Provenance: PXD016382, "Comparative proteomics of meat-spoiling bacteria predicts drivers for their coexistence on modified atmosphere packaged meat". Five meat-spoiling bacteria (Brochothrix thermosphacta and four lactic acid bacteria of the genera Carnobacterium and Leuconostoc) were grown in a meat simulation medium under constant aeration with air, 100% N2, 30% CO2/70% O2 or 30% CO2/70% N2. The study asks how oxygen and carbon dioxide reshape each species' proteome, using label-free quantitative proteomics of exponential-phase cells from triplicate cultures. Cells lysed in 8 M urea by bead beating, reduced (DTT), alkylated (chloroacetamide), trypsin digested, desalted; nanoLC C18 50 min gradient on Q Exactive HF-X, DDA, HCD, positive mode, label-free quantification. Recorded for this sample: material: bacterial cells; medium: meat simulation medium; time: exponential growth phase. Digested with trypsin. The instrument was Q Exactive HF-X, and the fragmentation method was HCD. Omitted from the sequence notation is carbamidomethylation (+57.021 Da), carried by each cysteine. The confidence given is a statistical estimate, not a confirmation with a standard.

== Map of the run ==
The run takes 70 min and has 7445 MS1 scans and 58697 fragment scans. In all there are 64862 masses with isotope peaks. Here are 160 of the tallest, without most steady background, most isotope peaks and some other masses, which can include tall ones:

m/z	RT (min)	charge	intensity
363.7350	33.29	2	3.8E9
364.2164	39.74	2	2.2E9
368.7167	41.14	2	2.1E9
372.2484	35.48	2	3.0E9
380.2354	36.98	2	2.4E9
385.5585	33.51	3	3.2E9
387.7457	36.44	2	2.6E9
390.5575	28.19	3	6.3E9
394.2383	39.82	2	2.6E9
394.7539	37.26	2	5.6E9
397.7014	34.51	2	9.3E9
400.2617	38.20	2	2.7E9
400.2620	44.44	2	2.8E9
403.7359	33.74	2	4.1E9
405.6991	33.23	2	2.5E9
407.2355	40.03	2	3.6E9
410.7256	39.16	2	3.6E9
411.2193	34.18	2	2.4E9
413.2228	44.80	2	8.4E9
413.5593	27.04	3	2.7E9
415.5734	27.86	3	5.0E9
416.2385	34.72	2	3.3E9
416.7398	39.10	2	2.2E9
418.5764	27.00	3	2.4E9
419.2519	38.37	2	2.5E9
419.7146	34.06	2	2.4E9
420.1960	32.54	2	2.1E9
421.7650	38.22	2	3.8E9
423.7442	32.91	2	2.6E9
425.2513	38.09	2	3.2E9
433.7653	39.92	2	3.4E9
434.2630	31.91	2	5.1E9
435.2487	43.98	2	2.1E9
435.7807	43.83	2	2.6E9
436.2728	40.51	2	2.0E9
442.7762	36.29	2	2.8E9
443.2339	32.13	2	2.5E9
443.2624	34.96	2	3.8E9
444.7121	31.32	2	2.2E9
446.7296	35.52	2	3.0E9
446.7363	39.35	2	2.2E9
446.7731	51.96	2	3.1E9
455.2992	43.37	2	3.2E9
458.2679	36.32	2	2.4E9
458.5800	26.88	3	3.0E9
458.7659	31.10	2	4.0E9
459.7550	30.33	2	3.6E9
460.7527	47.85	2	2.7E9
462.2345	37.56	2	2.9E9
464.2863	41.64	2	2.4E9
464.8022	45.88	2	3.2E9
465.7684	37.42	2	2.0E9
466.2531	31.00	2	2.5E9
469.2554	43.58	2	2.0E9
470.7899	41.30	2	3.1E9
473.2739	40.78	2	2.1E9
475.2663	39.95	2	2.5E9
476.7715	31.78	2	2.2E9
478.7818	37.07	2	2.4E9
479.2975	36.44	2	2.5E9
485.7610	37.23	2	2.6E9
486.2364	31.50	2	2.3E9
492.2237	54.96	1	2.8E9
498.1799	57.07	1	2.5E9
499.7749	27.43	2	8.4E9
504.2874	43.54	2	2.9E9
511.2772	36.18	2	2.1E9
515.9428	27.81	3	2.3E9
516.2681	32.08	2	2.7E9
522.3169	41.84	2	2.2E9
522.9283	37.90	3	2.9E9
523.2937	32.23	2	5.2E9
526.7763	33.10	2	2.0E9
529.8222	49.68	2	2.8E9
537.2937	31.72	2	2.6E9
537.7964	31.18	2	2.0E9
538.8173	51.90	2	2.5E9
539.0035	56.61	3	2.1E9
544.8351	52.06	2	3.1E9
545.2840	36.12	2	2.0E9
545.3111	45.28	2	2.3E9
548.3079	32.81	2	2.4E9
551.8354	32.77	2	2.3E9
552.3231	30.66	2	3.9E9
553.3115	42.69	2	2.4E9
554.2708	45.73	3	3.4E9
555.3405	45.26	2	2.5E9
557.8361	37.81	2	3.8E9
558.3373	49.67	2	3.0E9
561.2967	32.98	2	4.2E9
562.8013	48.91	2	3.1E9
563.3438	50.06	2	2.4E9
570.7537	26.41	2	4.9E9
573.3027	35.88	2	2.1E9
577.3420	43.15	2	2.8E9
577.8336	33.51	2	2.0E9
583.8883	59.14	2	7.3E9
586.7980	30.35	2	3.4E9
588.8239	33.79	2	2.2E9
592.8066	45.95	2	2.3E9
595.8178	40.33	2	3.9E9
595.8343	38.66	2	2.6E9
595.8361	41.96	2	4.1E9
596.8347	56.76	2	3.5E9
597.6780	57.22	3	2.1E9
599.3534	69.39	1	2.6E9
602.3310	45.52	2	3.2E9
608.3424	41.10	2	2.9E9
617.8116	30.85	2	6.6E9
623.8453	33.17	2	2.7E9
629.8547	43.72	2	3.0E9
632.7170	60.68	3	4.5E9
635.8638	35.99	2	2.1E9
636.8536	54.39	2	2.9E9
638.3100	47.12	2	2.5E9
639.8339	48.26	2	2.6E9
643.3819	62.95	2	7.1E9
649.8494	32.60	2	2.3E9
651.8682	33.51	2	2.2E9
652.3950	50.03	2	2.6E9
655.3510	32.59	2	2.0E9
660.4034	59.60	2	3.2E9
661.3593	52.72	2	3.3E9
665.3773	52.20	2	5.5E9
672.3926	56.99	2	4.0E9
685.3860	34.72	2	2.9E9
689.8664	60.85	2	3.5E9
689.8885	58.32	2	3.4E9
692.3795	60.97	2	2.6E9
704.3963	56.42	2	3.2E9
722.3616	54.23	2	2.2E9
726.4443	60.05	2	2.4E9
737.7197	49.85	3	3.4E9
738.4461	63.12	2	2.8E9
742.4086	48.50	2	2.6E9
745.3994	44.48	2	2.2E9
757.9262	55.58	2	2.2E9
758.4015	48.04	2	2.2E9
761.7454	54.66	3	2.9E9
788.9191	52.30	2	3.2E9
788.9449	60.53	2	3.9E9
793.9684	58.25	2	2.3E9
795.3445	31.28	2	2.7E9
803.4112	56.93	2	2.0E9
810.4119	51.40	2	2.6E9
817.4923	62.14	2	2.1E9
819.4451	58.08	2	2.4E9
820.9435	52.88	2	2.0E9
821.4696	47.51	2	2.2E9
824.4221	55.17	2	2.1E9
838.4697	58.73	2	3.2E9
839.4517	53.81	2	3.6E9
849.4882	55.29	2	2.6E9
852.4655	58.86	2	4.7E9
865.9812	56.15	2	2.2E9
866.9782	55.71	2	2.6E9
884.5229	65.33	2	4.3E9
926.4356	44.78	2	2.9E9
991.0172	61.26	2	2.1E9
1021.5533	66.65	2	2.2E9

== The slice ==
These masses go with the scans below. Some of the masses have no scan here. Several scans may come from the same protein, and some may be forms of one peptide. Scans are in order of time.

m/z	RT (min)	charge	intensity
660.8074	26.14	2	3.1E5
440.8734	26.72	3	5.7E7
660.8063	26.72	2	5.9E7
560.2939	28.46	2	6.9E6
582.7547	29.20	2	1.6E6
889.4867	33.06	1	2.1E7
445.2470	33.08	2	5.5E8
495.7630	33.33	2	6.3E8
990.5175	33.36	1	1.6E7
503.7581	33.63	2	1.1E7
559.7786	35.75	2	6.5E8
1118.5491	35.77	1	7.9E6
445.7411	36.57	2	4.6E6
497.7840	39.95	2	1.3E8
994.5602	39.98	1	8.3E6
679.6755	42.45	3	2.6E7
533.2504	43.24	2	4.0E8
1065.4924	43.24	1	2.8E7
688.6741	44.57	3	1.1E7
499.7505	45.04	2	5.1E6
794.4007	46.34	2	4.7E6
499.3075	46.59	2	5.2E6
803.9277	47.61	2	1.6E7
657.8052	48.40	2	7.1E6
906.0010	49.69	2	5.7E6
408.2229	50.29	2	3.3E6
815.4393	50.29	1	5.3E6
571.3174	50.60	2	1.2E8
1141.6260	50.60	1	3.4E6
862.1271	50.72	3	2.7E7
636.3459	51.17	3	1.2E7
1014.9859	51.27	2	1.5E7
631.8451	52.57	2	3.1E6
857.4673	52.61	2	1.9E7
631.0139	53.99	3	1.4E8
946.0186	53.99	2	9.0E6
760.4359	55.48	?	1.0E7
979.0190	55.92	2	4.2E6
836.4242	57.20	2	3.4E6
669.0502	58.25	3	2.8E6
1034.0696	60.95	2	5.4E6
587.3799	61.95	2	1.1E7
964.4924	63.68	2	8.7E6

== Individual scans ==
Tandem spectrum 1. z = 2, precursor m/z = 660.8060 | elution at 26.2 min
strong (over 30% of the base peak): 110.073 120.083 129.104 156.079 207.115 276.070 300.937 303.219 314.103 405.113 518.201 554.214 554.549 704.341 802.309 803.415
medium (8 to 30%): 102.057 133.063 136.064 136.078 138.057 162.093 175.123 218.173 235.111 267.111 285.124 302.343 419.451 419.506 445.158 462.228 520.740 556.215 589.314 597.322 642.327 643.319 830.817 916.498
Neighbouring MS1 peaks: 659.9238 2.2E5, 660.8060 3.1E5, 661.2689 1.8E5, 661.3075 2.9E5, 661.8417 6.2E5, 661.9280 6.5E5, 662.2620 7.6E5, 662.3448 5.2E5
Fragment matches:
175.123 → y1
303.219 → y2
589.314 → y5
704.341 → y6
803.415 → y7
916.498 → y8
276.070 → b2
405.113 → b3
518.201 → b4
102.057 → immonium E
Leading candidate: DCEIVDGNDKR, 99%

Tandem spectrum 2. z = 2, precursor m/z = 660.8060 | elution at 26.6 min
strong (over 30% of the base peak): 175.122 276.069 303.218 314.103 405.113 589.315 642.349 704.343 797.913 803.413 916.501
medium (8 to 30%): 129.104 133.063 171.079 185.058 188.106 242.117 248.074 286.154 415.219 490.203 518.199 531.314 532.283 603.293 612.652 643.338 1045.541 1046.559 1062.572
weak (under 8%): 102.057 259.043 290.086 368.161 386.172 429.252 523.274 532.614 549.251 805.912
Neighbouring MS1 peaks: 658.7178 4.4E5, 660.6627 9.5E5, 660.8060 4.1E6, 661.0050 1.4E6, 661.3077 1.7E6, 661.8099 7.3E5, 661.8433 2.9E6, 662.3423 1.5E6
Same precursor as scan 1 and at about the same time. Shared peaks include that scan's b3, b4, y1, y2, y5, y6, y7 and y8.
Fragment matches:
175.122 → y1
303.218 → y2
589.315 → y5
704.343 → y6
803.413 → y7
916.501 → y8
1045.541 → y9
523.274 → y9++
603.293 → y10++
276.069 → b2
405.113 → b3
518.199 → b4
286.154 → y5-H2O++
248.074 → a2
490.203 → a4
290.086 → internal CE
386.172 → internal VDGN
102.057 → immonium E
Leading candidate: DCEIVDGNDKR, 99%

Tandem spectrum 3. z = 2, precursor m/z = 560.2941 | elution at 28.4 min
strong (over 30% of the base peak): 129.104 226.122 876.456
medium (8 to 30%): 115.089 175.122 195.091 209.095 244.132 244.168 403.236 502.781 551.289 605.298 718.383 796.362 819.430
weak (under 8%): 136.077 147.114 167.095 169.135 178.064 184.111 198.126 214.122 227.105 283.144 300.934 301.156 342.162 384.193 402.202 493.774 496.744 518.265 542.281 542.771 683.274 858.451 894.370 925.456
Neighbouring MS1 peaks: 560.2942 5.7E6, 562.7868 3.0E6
Fragment matches:
175.122 → y1
403.236 → y3
518.265 → y4
605.298 → y5
718.383 → y6
819.430 → y7
876.456 → y8
502.781 → y9++
244.132 → b2
301.156 → b3
402.202 → b4
858.451 → y8-H2O
493.774 → y9-H2O++
226.122 → b2-H2O
227.105 → b2-NH3
283.144 → b3-H2O
384.193 → b4-H2O
551.289 → p-H2O++
Leading candidate: DKGTLSDVER, 99%

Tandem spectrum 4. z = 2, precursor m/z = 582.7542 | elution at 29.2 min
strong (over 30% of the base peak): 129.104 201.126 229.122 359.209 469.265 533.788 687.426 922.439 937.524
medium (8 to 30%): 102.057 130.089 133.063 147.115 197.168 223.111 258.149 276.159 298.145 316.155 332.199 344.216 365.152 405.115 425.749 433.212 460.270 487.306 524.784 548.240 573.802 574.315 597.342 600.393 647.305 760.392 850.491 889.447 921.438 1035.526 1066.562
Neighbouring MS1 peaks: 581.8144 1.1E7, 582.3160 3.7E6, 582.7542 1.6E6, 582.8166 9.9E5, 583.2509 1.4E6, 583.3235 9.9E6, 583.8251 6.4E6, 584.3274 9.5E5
Relative to scan 1, this peptide measures about 156.10 Da lighter. The peaks in common include scan 1's b3. Shifted by that mass: scan 1's y2 to 147.115 (y1 here), y5 to 433.212 (y4 here), y6 to 548.240 (y5 here), y7 to 647.305 (y6 here), y8 to 760.392 (y7 here).
Fragment matches:
147.115 → y1
433.212 → y4
548.240 → y5
647.305 → y6
760.392 → y7
889.447 → y8
405.115 → b3
129.104 → y1-H2O
130.089 → y1-NH3
102.057 → immonium E
Leading candidate: DCEIVDGNDK, 90%
Another precursor seems to contribute: VESYSIKPSR (2+), giving b2 229.122, b3 316.155, y3 359.209, y4 487.306, y5 600.393, y6 687.426, y7 850.491, y8 937.524, y9 1066.562

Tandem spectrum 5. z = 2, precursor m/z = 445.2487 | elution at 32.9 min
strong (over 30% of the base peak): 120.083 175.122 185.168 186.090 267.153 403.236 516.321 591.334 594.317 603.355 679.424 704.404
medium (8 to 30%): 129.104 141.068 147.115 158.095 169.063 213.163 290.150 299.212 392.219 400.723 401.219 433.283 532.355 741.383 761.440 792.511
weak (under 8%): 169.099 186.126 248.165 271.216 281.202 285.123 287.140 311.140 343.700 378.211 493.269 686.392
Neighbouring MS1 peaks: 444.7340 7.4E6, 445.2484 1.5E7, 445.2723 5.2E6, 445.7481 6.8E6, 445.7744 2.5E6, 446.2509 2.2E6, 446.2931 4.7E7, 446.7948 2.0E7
Fragment matches:
175.122 → y1
290.150 → y2
403.236 → y3
516.321 → y4
603.355 → y5
704.404 → y6
186.090 → b2
287.140 → b3
686.392 → y6-H2O
343.700 → y6-H2O++
400.723 → y7-H2O++
401.219 → y7-NH3++
169.063 → b2-NH3
158.095 → a2
Leading candidate: ANTSILDR, 99%

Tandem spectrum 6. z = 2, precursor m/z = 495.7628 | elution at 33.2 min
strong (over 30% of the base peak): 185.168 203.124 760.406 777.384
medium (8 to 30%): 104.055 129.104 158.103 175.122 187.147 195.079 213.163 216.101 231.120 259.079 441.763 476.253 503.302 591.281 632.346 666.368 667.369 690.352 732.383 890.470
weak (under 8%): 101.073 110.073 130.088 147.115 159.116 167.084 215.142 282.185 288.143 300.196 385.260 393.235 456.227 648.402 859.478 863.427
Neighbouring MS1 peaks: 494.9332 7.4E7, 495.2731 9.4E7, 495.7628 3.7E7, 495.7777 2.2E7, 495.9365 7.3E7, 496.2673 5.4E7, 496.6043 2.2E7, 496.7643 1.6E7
Fragment matches:
175.122 → y1
503.302 → y5
632.346 → y6
760.406 → y8
859.478 → y9
231.120 → b2
288.143 → b3
203.124 → a2
104.055 → immonium M
Leading candidate: MVGAEGALSR, 99%
Another precursor seems to contribute: VLSVDTAER (2+), giving b2 213.163, b3 300.196, y4 476.253, y5 591.281, y6 690.352, y7 777.384, y8 890.470

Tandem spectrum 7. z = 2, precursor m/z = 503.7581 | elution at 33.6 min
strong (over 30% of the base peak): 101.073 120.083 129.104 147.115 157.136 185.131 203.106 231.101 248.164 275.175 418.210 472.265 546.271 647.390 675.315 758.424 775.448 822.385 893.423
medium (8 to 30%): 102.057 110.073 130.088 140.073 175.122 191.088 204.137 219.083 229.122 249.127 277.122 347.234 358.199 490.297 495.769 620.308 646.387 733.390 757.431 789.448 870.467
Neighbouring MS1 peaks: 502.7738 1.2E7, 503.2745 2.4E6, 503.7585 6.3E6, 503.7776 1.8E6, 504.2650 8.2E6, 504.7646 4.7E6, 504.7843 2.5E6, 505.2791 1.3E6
Fragment matches:
175.122 → y1
418.210 → y4
546.271 → y5
675.315 → y6
822.385 → y7
893.423 → y8
185.131 → b2
157.136 → a2
101.073 → immonium Q
102.057 → immonium E
120.083 → immonium F
Leading candidate: IAFEQAGDR, 99%

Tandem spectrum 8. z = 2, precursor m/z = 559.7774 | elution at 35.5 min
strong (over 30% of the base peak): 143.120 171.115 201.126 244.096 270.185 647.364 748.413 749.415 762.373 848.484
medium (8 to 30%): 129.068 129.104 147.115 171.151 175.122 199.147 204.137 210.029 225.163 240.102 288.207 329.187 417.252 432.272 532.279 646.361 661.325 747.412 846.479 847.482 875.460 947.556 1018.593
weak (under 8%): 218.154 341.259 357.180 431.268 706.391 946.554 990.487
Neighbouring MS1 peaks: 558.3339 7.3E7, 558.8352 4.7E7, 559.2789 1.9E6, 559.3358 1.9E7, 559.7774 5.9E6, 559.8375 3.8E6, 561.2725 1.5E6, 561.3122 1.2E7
Fragment matches:
175.122 → y1
288.207 → y2
417.252 → y3
532.279 → y4
661.325 → y5
762.373 → y6
875.460 → y7
990.487 → y8
129.068 → b2
244.096 → b3
357.180 → b4
329.187 → a4
Leading candidate: AGDITEDELR, 99%
Another precursor seems to contribute: VAVVTGSAGGLGK (2+), giving y1 147.115, b2 171.115, y2 204.137, b3 270.185, y5 431.268, y8 646.361, y9 747.412, y10 846.479

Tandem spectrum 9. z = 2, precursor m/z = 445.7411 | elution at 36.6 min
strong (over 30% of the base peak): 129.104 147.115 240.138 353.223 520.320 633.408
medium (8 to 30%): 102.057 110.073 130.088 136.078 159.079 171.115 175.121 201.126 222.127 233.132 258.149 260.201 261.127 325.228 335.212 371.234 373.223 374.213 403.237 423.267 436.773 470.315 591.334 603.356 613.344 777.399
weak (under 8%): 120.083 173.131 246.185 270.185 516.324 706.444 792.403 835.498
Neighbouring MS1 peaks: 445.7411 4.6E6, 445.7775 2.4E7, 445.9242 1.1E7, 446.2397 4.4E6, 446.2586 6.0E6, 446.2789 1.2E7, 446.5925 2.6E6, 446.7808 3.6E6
Relative to scan 5, this peptide measures about 0.98 Da heavier. Recurring here: that scan's y1, y3, y4 and y5.
Fragment matches:
175.121 → y1
403.237 → y3
516.324 → y4
603.356 → y5
159.079 → a2
Leading candidate: AN(+0.98)TSILDR, 65%

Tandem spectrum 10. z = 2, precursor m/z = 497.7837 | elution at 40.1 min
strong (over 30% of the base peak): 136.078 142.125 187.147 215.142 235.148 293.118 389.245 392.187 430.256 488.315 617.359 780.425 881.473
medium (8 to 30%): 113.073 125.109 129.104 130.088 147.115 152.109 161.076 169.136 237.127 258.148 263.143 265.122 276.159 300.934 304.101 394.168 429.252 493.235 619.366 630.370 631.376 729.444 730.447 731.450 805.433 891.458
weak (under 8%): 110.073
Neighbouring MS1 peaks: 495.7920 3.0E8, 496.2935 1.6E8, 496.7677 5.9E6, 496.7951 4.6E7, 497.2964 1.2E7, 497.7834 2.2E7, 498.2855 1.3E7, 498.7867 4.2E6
Fragment matches:
147.115 → y1
276.159 → y2
389.245 → y3
488.315 → y4
617.359 → y5
780.425 → y6
881.473 → y7
215.142 → b2
129.104 → y1-H2O
130.088 → y1-NH3
258.148 → y2-H2O
187.147 → a2
237.127 → internal TY-CO
265.122 → internal TY
293.118 → internal YE
392.187 → internal YEV
394.168 → internal TYE
493.235 → internal TYEV
136.078 → immonium Y
Leading candidate: LTYEVIEK, 99%

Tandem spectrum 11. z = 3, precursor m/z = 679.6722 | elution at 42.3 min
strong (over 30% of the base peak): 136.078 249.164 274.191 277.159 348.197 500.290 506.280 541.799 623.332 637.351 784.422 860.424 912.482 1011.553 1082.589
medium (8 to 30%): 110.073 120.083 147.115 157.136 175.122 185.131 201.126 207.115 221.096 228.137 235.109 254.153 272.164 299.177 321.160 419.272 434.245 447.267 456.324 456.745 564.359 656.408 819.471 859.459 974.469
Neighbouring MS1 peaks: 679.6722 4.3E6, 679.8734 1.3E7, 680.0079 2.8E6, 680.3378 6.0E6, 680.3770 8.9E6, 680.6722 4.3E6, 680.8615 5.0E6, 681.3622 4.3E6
Fragment matches:
147.115 → y1
456.324 → y4
656.408 → y6
819.471 → y7
221.096 → b2
110.073 → immonium H
120.083 → immonium F
136.078 → immonium Y
Leading candidate: YGENPHQSASFYAEPIVK, 90%
Another precursor seems to contribute: IYAVQFHPEVR (2+), giving y1 175.122, y2 274.191, b2 277.159, b3 348.197, b4 447.267, y4 500.290, y5 637.351, y6 784.422, b7 859.459, y7 912.482, y8 1011.553, y9 1082.589

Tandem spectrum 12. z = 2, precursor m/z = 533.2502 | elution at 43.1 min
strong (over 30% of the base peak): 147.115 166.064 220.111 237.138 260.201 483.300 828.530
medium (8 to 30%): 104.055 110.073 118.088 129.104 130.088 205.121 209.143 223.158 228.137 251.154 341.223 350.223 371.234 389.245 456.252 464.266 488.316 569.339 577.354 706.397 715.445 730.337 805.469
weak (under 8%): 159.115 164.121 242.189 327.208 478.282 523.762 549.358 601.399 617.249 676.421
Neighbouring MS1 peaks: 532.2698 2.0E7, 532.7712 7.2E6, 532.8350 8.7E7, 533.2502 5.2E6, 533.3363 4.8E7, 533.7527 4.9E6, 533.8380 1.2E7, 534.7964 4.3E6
Fragment matches:
118.088 → y1
205.121 → y2
617.249 → b5
730.337 → b6
104.055 → immonium M
Leading candidate: DKEDEIMSV, 90%

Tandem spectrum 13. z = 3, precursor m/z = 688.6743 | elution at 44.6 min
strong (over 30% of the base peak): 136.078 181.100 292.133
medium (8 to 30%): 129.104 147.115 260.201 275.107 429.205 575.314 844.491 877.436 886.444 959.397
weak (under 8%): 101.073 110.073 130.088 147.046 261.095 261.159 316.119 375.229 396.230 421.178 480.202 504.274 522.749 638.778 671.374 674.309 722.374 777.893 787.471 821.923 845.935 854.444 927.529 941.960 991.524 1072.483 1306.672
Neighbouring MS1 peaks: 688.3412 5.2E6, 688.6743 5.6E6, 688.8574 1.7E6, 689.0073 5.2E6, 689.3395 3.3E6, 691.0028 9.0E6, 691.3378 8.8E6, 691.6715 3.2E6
Fragment matches: -
Leading candidate: unidentified

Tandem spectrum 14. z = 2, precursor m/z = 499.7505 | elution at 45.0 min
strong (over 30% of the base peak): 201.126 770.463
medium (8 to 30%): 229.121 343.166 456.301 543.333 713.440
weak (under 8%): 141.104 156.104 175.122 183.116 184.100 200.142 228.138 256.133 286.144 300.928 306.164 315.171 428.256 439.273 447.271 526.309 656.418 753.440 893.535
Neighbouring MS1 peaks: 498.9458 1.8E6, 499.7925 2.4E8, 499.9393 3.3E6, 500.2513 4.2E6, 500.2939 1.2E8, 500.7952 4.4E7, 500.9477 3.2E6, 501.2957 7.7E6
Fragment matches:
175.122 → y1
306.164 → y2
Leading candidate: AMIYVDMR, 90%

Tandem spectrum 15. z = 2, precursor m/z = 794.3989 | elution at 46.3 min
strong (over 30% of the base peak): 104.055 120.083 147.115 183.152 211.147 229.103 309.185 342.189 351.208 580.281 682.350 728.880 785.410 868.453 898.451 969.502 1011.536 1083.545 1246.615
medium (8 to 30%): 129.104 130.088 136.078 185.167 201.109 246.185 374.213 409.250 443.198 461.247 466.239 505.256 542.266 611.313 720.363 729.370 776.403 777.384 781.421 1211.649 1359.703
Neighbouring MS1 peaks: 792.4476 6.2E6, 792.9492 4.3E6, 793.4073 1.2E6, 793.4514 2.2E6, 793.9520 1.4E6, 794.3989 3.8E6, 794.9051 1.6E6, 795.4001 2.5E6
Fragment matches:
147.115 → y1
246.185 → y2
409.250 → y3
611.313 → y5
682.350 → y6
781.421 → y7
868.453 → y8
969.502 → y9
1083.545 → y10
1246.615 → y11
1359.703 → y12
728.880 → y13++
229.103 → b2
342.189 → b3
505.256 → b4
129.104 → y1-H2O
130.088 → y1-NH3
720.363 → y13-NH3++
201.109 → a2
183.152 → internal PI-CO
211.147 → internal PI
374.213 → internal PIY
104.055 → immonium M
136.078 → immonium Y
Leading candidate: MPIYNTSVASDYVK, 99%

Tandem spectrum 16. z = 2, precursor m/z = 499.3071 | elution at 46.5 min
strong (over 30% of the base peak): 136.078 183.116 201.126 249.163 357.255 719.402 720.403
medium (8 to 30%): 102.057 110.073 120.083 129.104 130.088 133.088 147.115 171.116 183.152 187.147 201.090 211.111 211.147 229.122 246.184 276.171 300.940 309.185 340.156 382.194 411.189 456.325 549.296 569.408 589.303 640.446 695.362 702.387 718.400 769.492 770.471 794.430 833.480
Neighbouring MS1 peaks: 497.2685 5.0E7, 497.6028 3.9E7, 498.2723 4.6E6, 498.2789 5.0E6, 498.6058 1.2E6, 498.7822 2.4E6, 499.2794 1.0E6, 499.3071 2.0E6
Fragment matches:
147.115 → y1
357.255 → y3
456.325 → y4
569.408 → y5
640.446 → y6
769.492 → y7
229.122 → b2
129.104 → y1-H2O
130.088 → y1-NH3
211.111 → b2-H2O
340.156 → b3-H2O
411.189 → b4-H2O
720.403 → b7-H2O
102.057 → a1
201.126 → a2
183.152 → internal PI-CO
201.090 → internal EA
211.147 → internal PI
Leading candidate: EVEALVPIK, 99%

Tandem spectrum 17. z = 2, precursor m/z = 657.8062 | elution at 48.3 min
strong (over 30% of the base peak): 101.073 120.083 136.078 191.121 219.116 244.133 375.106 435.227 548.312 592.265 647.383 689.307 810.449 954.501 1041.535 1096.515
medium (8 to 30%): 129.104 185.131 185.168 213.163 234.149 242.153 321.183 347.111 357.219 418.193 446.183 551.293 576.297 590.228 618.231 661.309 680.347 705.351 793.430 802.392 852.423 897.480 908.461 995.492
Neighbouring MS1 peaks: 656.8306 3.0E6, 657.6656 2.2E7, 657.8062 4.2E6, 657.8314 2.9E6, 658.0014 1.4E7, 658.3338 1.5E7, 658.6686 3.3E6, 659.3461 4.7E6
Fragment matches:
234.149 → y2
592.265 → y6
705.351 → y7
852.423 → y8
219.116 → b2
129.104 → y1-H2O
191.121 → a2
120.083 → immonium F
Leading candidate: AFDEFLGDADSK, 90%
Another precursor seems to contribute: FATSDLNDLYR (2+), giving y5 680.347, y6 793.430, y7 908.461, y8 995.492

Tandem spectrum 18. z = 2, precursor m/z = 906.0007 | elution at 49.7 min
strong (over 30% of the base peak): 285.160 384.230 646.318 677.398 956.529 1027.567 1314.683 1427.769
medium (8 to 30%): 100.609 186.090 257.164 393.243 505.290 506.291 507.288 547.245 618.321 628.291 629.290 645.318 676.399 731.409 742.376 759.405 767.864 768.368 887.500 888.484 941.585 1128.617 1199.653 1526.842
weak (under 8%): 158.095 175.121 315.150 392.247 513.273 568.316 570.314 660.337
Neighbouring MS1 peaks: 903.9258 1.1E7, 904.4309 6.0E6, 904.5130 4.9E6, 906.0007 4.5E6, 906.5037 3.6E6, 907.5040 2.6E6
Fragment matches:
175.121 → y1
956.529 → y8
1027.567 → y9
1128.617 → y10
1199.653 → y11
1314.683 → y12
1427.769 → y13
1526.842 → y14
186.090 → b2
285.160 → b3
384.230 → b4
158.095 → a2
257.164 → a3
Leading candidate: NAVVIDATAPNEQSLLR, 99%

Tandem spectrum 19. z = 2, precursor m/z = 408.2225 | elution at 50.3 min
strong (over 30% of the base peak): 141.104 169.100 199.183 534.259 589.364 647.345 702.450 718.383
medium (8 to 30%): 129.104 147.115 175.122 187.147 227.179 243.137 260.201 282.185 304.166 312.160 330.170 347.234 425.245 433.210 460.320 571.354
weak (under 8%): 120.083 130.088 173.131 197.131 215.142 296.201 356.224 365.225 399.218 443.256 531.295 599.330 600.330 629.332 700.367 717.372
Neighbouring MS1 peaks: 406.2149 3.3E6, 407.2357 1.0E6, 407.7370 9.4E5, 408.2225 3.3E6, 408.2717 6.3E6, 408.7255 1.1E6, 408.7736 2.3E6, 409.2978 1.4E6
Fragment matches:
175.122 → y1
304.166 → y2
433.210 → y3
534.259 → y4
647.345 → y5
718.383 → y6
169.100 → b2
282.185 → b3
629.332 → y5-H2O
700.367 → y6-H2O
365.225 → b4-H2O
141.104 → a2
399.218 → p-H2O++
187.147 → internal LT-CO
197.131 → internal LT-H2O
215.142 → internal LT
Leading candidate: PALTEER, 99%

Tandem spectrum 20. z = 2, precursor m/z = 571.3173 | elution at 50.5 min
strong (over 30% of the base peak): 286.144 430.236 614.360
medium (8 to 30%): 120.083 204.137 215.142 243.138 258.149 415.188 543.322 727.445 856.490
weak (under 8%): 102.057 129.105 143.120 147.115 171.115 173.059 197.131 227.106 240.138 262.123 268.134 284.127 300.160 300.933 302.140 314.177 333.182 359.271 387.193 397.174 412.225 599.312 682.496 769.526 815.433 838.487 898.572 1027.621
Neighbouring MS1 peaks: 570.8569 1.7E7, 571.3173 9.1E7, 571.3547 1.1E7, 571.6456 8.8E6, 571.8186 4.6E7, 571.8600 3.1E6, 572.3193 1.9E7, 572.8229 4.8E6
Fragment matches:
147.115 → y1
204.137 → y2
333.182 → y3
430.236 → y4
543.322 → y5
614.360 → y6
727.445 → y7
856.490 → y8
173.059 → b2
286.144 → b3
415.188 → b4
599.312 → b6
129.105 → y1-H2O
412.225 → y4-H2O
838.487 → y8-H2O
268.134 → b3-H2O
397.174 → b4-H2O
258.149 → a3
387.193 → a4
143.120 → internal GL-CO
171.115 → internal GL
215.142 → internal LE-CO
227.106 → internal PE
243.138 → internal LE
284.127 → internal PEG
300.160 → internal GLE
314.177 → internal EIA
102.057 → immonium E
Leading candidate: DGLEIALPEGK, 99%

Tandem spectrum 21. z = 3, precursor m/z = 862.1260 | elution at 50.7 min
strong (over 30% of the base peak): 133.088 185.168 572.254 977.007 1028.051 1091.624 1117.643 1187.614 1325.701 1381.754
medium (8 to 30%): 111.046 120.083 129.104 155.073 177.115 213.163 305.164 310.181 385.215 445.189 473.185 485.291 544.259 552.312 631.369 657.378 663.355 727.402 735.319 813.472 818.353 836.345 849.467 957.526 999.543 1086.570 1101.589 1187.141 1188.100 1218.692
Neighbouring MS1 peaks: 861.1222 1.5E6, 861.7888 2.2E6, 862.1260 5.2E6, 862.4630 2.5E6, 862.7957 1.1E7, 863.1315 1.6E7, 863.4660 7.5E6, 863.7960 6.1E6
Fragment matches: -
Leading candidate: unassigned

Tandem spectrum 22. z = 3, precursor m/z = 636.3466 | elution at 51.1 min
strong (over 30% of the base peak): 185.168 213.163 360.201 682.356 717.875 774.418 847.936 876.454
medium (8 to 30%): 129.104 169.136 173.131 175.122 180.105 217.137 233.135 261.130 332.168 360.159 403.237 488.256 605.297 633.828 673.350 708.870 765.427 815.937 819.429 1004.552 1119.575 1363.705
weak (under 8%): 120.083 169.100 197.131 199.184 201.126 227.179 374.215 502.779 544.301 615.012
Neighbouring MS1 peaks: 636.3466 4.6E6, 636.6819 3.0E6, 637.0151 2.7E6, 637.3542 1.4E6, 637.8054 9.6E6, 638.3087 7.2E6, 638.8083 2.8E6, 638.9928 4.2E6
Relative to scan 3, the neutral mass is about 787.44 Da heavier. The peaks in common include that scan's y1, y3, y5, y7, y8 and y9++.
Fragment matches:
175.122 → y1
403.237 → y3
605.297 → y5
819.429 → y7
876.454 → y8
1004.552 → y9
502.779 → y9++
1119.575 → y10
633.828 → y11++
1363.705 → y12
682.356 → y12++
717.875 → y13++
774.418 → y14++
847.936 → y15++
213.163 → b2
360.201 → b3
673.350 → y12-H2O++
708.870 → y13-H2O++
815.937 → y15-CH4SO++
185.168 → a2
615.012 → p-CH4SO+++
169.100 → internal AP
173.131 → internal LS-CO
201.126 → internal LS
233.135 → internal LM(+15.99)-CO
261.130 → internal LM(+15.99)
332.168 → internal M(+15.99)IA
360.159 → internal PFD
374.215 → internal LM(+15.99)I
488.256 → internal PFDK
120.083 → immonium F
Leading candidate: VLM(+15.99)IAPFDKGTLSDVER, 99%

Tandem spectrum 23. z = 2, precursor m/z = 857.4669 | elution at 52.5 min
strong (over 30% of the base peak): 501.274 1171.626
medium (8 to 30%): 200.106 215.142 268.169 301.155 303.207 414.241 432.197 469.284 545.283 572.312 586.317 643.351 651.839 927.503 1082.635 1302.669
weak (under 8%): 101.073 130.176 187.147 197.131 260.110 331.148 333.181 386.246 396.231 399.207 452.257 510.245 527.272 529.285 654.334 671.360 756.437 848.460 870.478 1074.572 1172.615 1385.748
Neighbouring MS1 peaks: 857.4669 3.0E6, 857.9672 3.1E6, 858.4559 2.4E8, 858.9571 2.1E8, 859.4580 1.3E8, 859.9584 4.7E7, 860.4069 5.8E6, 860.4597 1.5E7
Fragment matches:
1082.635 → y10
1385.748 → y13
101.073 → a1
848.460 → p-H2O++
Leading candidate: QSISSEPVIVAEEVAR, 60%

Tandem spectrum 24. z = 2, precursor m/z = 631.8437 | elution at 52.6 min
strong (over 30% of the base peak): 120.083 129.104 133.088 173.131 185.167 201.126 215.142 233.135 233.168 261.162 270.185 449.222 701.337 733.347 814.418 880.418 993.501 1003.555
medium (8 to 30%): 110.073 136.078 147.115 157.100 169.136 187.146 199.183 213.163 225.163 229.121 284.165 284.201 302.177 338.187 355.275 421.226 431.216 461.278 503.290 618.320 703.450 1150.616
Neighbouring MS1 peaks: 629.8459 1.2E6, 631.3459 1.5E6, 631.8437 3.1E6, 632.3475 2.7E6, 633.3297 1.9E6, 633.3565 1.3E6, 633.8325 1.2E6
Fragment matches:
147.115 → y1
503.290 → y5
618.320 → y6
733.347 → y7
880.418 → y8
993.501 → y9
157.100 → b2
270.185 → b3
814.418 → b8-NH3
129.104 → a2
284.201 → internal GLL
120.083 → immonium F
Leading candidate: VGLLFN(+0.98)DAGEVK, 99%

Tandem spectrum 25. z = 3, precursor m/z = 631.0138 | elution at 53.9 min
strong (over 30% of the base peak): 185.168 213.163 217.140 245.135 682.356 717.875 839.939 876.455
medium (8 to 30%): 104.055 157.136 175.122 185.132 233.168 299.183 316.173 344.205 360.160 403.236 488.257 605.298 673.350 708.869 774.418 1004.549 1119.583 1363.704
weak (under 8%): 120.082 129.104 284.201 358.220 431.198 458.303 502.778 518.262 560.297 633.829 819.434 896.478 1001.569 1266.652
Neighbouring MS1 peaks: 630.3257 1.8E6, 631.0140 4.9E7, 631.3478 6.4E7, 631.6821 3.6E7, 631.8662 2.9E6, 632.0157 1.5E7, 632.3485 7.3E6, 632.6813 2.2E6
Against scan 22, this peptide measures about 16.00 Da lighter. Recurring here: that scan's y9, y9++, y10, y11++, y12, y12++, y13++ and y14++. Moved by the same mass, divided by the ion's charge: that scan's b3 to 344.205, y15++ to 839.939.
Fragment matches:
175.122 → y1
403.236 → y3
518.262 → y4
605.298 → y5
819.434 → y7
876.455 → y8
1004.549 → y9
502.778 → y9++
1119.583 → y10
560.297 → y10++
1266.652 → y11
633.829 → y11++
1363.704 → y12
682.356 → y12++
717.875 → y13++
774.418 → y14++
839.939 → y15++
896.478 → y16++
213.163 → b2
344.205 → b3
673.350 → y12-H2O++
708.869 → y13-H2O++
185.168 → a2
157.136 → internal IA-CO
185.132 → internal IA
217.140 → internal LM-CO
245.135 → internal LM
316.173 → internal MIA
358.220 → internal LMI
360.160 → internal PFD
431.198 → internal APFD
488.257 → internal PFDK
104.055 → immonium M
120.082 → immonium F
Leading candidate: VLMIAPFDKGTLSDVER, 99%

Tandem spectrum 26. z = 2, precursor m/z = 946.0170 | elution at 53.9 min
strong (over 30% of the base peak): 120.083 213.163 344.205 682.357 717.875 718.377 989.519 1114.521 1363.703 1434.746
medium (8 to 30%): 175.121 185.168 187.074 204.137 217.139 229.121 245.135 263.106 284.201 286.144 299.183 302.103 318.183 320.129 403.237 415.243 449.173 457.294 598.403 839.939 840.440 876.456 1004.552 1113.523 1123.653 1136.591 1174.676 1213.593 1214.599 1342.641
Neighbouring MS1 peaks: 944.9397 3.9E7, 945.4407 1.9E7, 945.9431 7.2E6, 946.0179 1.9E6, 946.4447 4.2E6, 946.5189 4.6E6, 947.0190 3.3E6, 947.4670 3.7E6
The same neutral mass as scan 25, at another charge and at about the same time. Shared peaks include scan 25's y1, y3, y8, y9, y12, y12++, y13++ and y15++.
Fragment matches:
175.121 → y1
403.237 → y3
718.377 → y6
876.456 → y8
1004.552 → y9
1363.703 → y12
682.357 → y12++
1434.746 → y13
717.875 → y13++
839.939 → y15++
213.163 → b2
344.205 → b3
457.294 → b4
185.168 → a2
217.139 → internal LM-CO
229.121 → internal VE
245.135 → internal LM
263.106 → internal FD
120.083 → immonium F
840.440 → y15++ iso1
Leading candidate: VLMIAPFDKGTLSDVER, 99%

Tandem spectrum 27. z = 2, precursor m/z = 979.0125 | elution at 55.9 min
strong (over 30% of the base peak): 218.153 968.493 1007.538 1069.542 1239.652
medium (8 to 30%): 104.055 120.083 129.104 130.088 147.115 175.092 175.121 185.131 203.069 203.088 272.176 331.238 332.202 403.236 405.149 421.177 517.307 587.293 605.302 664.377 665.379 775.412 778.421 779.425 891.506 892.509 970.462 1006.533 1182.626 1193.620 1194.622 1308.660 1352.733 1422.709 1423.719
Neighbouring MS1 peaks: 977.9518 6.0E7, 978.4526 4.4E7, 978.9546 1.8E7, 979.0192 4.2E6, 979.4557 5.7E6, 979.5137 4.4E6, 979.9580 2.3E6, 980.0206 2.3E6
Fragment matches:
175.121 → y1
968.493 → y9
1069.542 → y10
1182.626 → y11
1239.652 → y12
1352.733 → y13
185.131 → b2
332.202 → b3
403.236 → b4
605.302 → b6
775.412 → b8
587.293 → b6-H2O
421.177 → internal FASD
120.083 → immonium F
Leading candidate: AIFASDLGLTPSND(-18.01)GEVIR, 40%; alternatively AIFASDLGLTPS(-18.01)NDGEVIR, 25%; alternatively AIFASDLGLTPSNDGE(-18.01)VIR, 20%

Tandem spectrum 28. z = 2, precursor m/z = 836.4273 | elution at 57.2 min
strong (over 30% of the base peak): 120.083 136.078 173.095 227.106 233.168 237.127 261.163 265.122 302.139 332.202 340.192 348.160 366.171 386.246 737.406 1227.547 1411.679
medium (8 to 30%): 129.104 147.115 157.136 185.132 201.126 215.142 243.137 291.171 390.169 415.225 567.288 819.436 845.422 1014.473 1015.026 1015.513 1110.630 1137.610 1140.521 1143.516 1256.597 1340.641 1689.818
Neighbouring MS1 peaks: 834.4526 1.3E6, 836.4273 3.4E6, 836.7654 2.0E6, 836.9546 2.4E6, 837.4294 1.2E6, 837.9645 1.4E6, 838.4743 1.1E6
Fragment matches:
147.115 → y1
291.171 → y3
567.288 → y5
1140.521 → y10
1227.547 → y11
1340.641 → y12
1411.679 → y13
261.163 → b2
332.202 → b3
129.104 → y1-H2O
845.422 → b8-H2O
233.168 → a2
120.083 → immonium F
Leading candidate: IFALSDSEELFESGK, 90%

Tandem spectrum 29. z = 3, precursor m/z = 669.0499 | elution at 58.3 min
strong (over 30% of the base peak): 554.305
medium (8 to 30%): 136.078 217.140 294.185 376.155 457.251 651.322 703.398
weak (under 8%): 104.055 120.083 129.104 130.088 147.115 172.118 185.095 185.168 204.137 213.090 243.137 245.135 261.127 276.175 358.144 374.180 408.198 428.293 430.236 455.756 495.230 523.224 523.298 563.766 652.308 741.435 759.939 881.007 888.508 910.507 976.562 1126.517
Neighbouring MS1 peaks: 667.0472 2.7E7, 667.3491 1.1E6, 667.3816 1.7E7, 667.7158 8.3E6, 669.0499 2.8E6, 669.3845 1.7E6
Fragment matches:
147.115 → y1
204.137 → y2
430.236 → y4
703.398 → y14++
759.939 → y15++
881.007 → y17++
245.135 → b2
374.180 → b3
129.104 → y1-H2O
130.088 → y1-NH3
217.140 → a2
104.055 → immonium M
Leading candidate: MIELLPGKD(-18.01)GLEIALPEGK, 25%; alternatively MIELLPGKDGLE(-18.01)IALPEGK, 10%

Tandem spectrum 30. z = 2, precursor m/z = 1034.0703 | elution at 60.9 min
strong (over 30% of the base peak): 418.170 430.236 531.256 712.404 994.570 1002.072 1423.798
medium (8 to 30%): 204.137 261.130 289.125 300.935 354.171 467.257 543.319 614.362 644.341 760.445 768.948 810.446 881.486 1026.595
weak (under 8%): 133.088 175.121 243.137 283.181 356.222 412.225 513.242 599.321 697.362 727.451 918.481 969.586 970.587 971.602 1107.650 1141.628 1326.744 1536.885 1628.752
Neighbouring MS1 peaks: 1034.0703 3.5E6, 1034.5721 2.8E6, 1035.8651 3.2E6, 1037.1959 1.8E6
Relative to scan 20, this peptide measures about 925.51 Da heavier. Shared peaks include that scan's y2, y4, y5, y6 and y7.
Fragment matches:
204.137 → y2
430.236 → y4
543.319 → y5
614.362 → y6
727.451 → y7
1026.595 → y10
1141.628 → y11
1326.744 → y13
1423.798 → y14
712.404 → y14++
1536.885 → y15
768.948 → y15++
289.125 → b2
418.170 → b3
531.256 → b4
644.341 → b5
412.225 → y4-H2O
354.171 → b3-CH4SO
467.257 → b4-CH4SO
513.242 → b4-H2O
810.446 → b15-H2O++
261.130 → a2
1002.072 → p-CH4SO++
243.137 → internal IE
283.181 → internal PGK
356.222 → internal IEL
Leading candidate: (+27.99)-M(+15.99)IELLPGKDGLEIALPEGK, 90%

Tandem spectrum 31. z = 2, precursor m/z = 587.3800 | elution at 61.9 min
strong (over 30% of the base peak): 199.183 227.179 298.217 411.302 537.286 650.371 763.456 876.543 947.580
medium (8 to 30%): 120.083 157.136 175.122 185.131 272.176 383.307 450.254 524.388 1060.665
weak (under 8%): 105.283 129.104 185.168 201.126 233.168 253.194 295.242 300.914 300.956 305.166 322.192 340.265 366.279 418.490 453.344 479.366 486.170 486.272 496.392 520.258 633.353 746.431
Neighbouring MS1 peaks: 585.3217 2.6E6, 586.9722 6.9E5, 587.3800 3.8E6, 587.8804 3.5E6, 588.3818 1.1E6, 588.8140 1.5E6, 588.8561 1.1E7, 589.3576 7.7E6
Fragment matches:
175.122 → y1
322.192 → y2
450.254 → y3
537.286 → y4
650.371 → y5
763.456 → y6
876.543 → y7
947.580 → y8
1060.665 → y9
227.179 → b2
298.217 → b3
411.302 → b4
524.388 → b5
305.166 → y2-NH3
520.258 → y4-NH3
746.431 → y6-NH3
199.183 → a2
383.307 → a4
496.392 → a5
157.136 → internal LA-CO
185.131 → internal LA
201.126 → internal IS
340.265 → internal LLI
120.083 → immonium F
Leading candidate: ILALLISQFR, 99%

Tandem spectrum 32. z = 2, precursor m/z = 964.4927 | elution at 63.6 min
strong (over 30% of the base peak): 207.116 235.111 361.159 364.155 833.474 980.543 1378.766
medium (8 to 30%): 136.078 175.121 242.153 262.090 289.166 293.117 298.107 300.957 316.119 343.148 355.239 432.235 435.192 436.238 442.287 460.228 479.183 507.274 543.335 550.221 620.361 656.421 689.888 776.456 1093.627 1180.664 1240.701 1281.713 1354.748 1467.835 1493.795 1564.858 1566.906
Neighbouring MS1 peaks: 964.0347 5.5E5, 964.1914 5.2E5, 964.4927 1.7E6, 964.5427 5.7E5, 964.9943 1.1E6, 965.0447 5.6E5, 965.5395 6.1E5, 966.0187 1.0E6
Fragment matches:
175.121 → y1
289.166 → y2
436.238 → y3
507.274 → y4
620.361 → y5
776.456 → y7
833.474 → y8
980.543 → y9
1093.627 → y10
1180.664 → y11
1281.713 → y12
1378.766 → y13
689.888 → y13++
1493.795 → y14
235.111 → b2
364.155 → b3
435.192 → b4
550.221 → b5
207.116 → a2
293.117 → internal YE
298.107 → internal EAD-H2O
316.119 → internal EAD
479.183 → internal YEAD
136.078 → immonium Y
Leading candidate: AYEADPTSIFGGVLAFNR, 99%

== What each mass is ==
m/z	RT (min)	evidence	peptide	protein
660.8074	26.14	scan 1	DCEIVDGNDKR	rseP
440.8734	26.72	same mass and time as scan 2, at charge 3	DCEIVDGNDKR	rseP
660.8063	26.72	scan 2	DCEIVDGNDKR	rseP
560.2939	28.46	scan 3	DKGTLSDVER	frr
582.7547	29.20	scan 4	DCEIVDGNDK	rseP
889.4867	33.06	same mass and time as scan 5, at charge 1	ANTSILDR	frr
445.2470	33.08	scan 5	ANTSILDR	frr
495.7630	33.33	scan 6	MVGAEGALSR	frr
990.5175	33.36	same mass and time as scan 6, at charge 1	MVGAEGALSR	frr
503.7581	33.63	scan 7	IAFEQAGDR	purH
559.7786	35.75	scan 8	AGDITEDELR	frr
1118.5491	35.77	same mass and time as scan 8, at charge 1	AGDITEDELR	frr
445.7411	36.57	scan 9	AN(+0.98)TSILDR (uncertain)	frr, if the peptide is right
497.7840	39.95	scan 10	LTYEVIEK	pyrR
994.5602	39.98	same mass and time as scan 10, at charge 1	LTYEVIEK	pyrR
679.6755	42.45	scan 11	YGENPHQSASFYAEPIVK	purH
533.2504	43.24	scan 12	DKEDEIMSV	frr
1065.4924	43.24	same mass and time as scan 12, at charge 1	DKEDEIMSV	frr
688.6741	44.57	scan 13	unassigned	-
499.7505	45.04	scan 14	AMIYVDMR	Peptidase M20 (A0A1D2LUS9)
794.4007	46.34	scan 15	MPIYNTSVASDYVK	purH
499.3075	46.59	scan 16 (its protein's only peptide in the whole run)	EVEALVPIK	ylqD (rests on one peptide)
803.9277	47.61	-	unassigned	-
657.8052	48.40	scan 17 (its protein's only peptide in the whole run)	AFDEFLGDADSK	Putative transcriptional regulator, TetR family (A0A1D2JTL8) (rests on one peptide)
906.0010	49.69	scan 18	NAVVIDATAPNEQSLLR	DNA polymerase III subunit delta (A0A1D2KIY1)
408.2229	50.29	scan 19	PALTEER	frr
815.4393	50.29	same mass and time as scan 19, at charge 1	PALTEER	frr
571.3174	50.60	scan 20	DGLEIALPEGK	Peroxiredoxin (A0A1D2LUM2)
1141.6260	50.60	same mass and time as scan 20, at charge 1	DGLEIALPEGK	Peroxiredoxin (A0A1D2LUM2)
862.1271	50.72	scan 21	unassigned	-
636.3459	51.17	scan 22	VLM(+15.99)IAPFDKGTLSDVER	frr
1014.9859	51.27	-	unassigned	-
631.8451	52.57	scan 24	VGLLFN(+0.98)DAGEVK	rseP
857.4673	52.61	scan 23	QSISSEPVIVAEEVAR (uncertain)	Peptidase M20 (A0A1D2LUS9), if the peptide is right
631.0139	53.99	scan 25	VLMIAPFDKGTLSDVER	frr
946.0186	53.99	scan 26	VLMIAPFDKGTLSDVER	frr
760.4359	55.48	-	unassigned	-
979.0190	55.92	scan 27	AIFASDLGLTPSND(-18.01)GEVIR (site uncertain)	frr
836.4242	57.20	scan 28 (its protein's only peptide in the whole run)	IFALSDSEELFESGK	Sodium:proton antiporter (A0A1D2KTD2) (rests on one peptide)
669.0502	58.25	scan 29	MIELLPGKD(-18.01)GLEIALPEGK (only a guess)	Peroxiredoxin (A0A1D2LUM2), if the peptide is right
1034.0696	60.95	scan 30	(+27.99)-M(+15.99)IELLPGKDGLEIALPEGK	Peroxiredoxin (A0A1D2LUM2)
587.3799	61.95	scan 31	ILALLISQFR	DNA polymerase III subunit delta (A0A1D2KIY1)
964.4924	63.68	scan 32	AYEADPTSIFGGVLAFNR	purH

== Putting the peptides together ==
- Scans 1, 2, 4 and 24: 3 peptides of Zinc metalloprotease (rseP, A0A2X0S747). These scans cover residues 83-94 and 143-153 of its 422 residues.
- Scans 3, 5, 6, 8, 12, 19, 22, 25, 26 and 27: 8 peptides of Ribosome-recycling factor (frr, A0A1D2L3J1). These scans cover residues 13-22, 32-39, 64-99, 103-109, 145-154 and 177-185 of its 185 residues. Scan 9 may belong here too.
- Scans 7, 11, 15 and 32: 4 peptides of Bifunctional purine biosynthesis protein PurH (purH, A0A1D2KN07). These scans cover residues 213-230, 293-310, 352-365 and 442-450 of its 512 residues.
- Scans 18 and 31: 2 peptides of DNA polymerase III subunit delta (BTBSAS_110020, A0A1D2KIY1). These scans cover residues 134-150 and 247-256 of its 334 residues.
- Scans 20 and 30: 2 peptides of Peroxiredoxin (CNY62_01200, A0A1D2LUM2). These scans cover residues 1-19 of its 127 residues. Scan 29 may belong here too.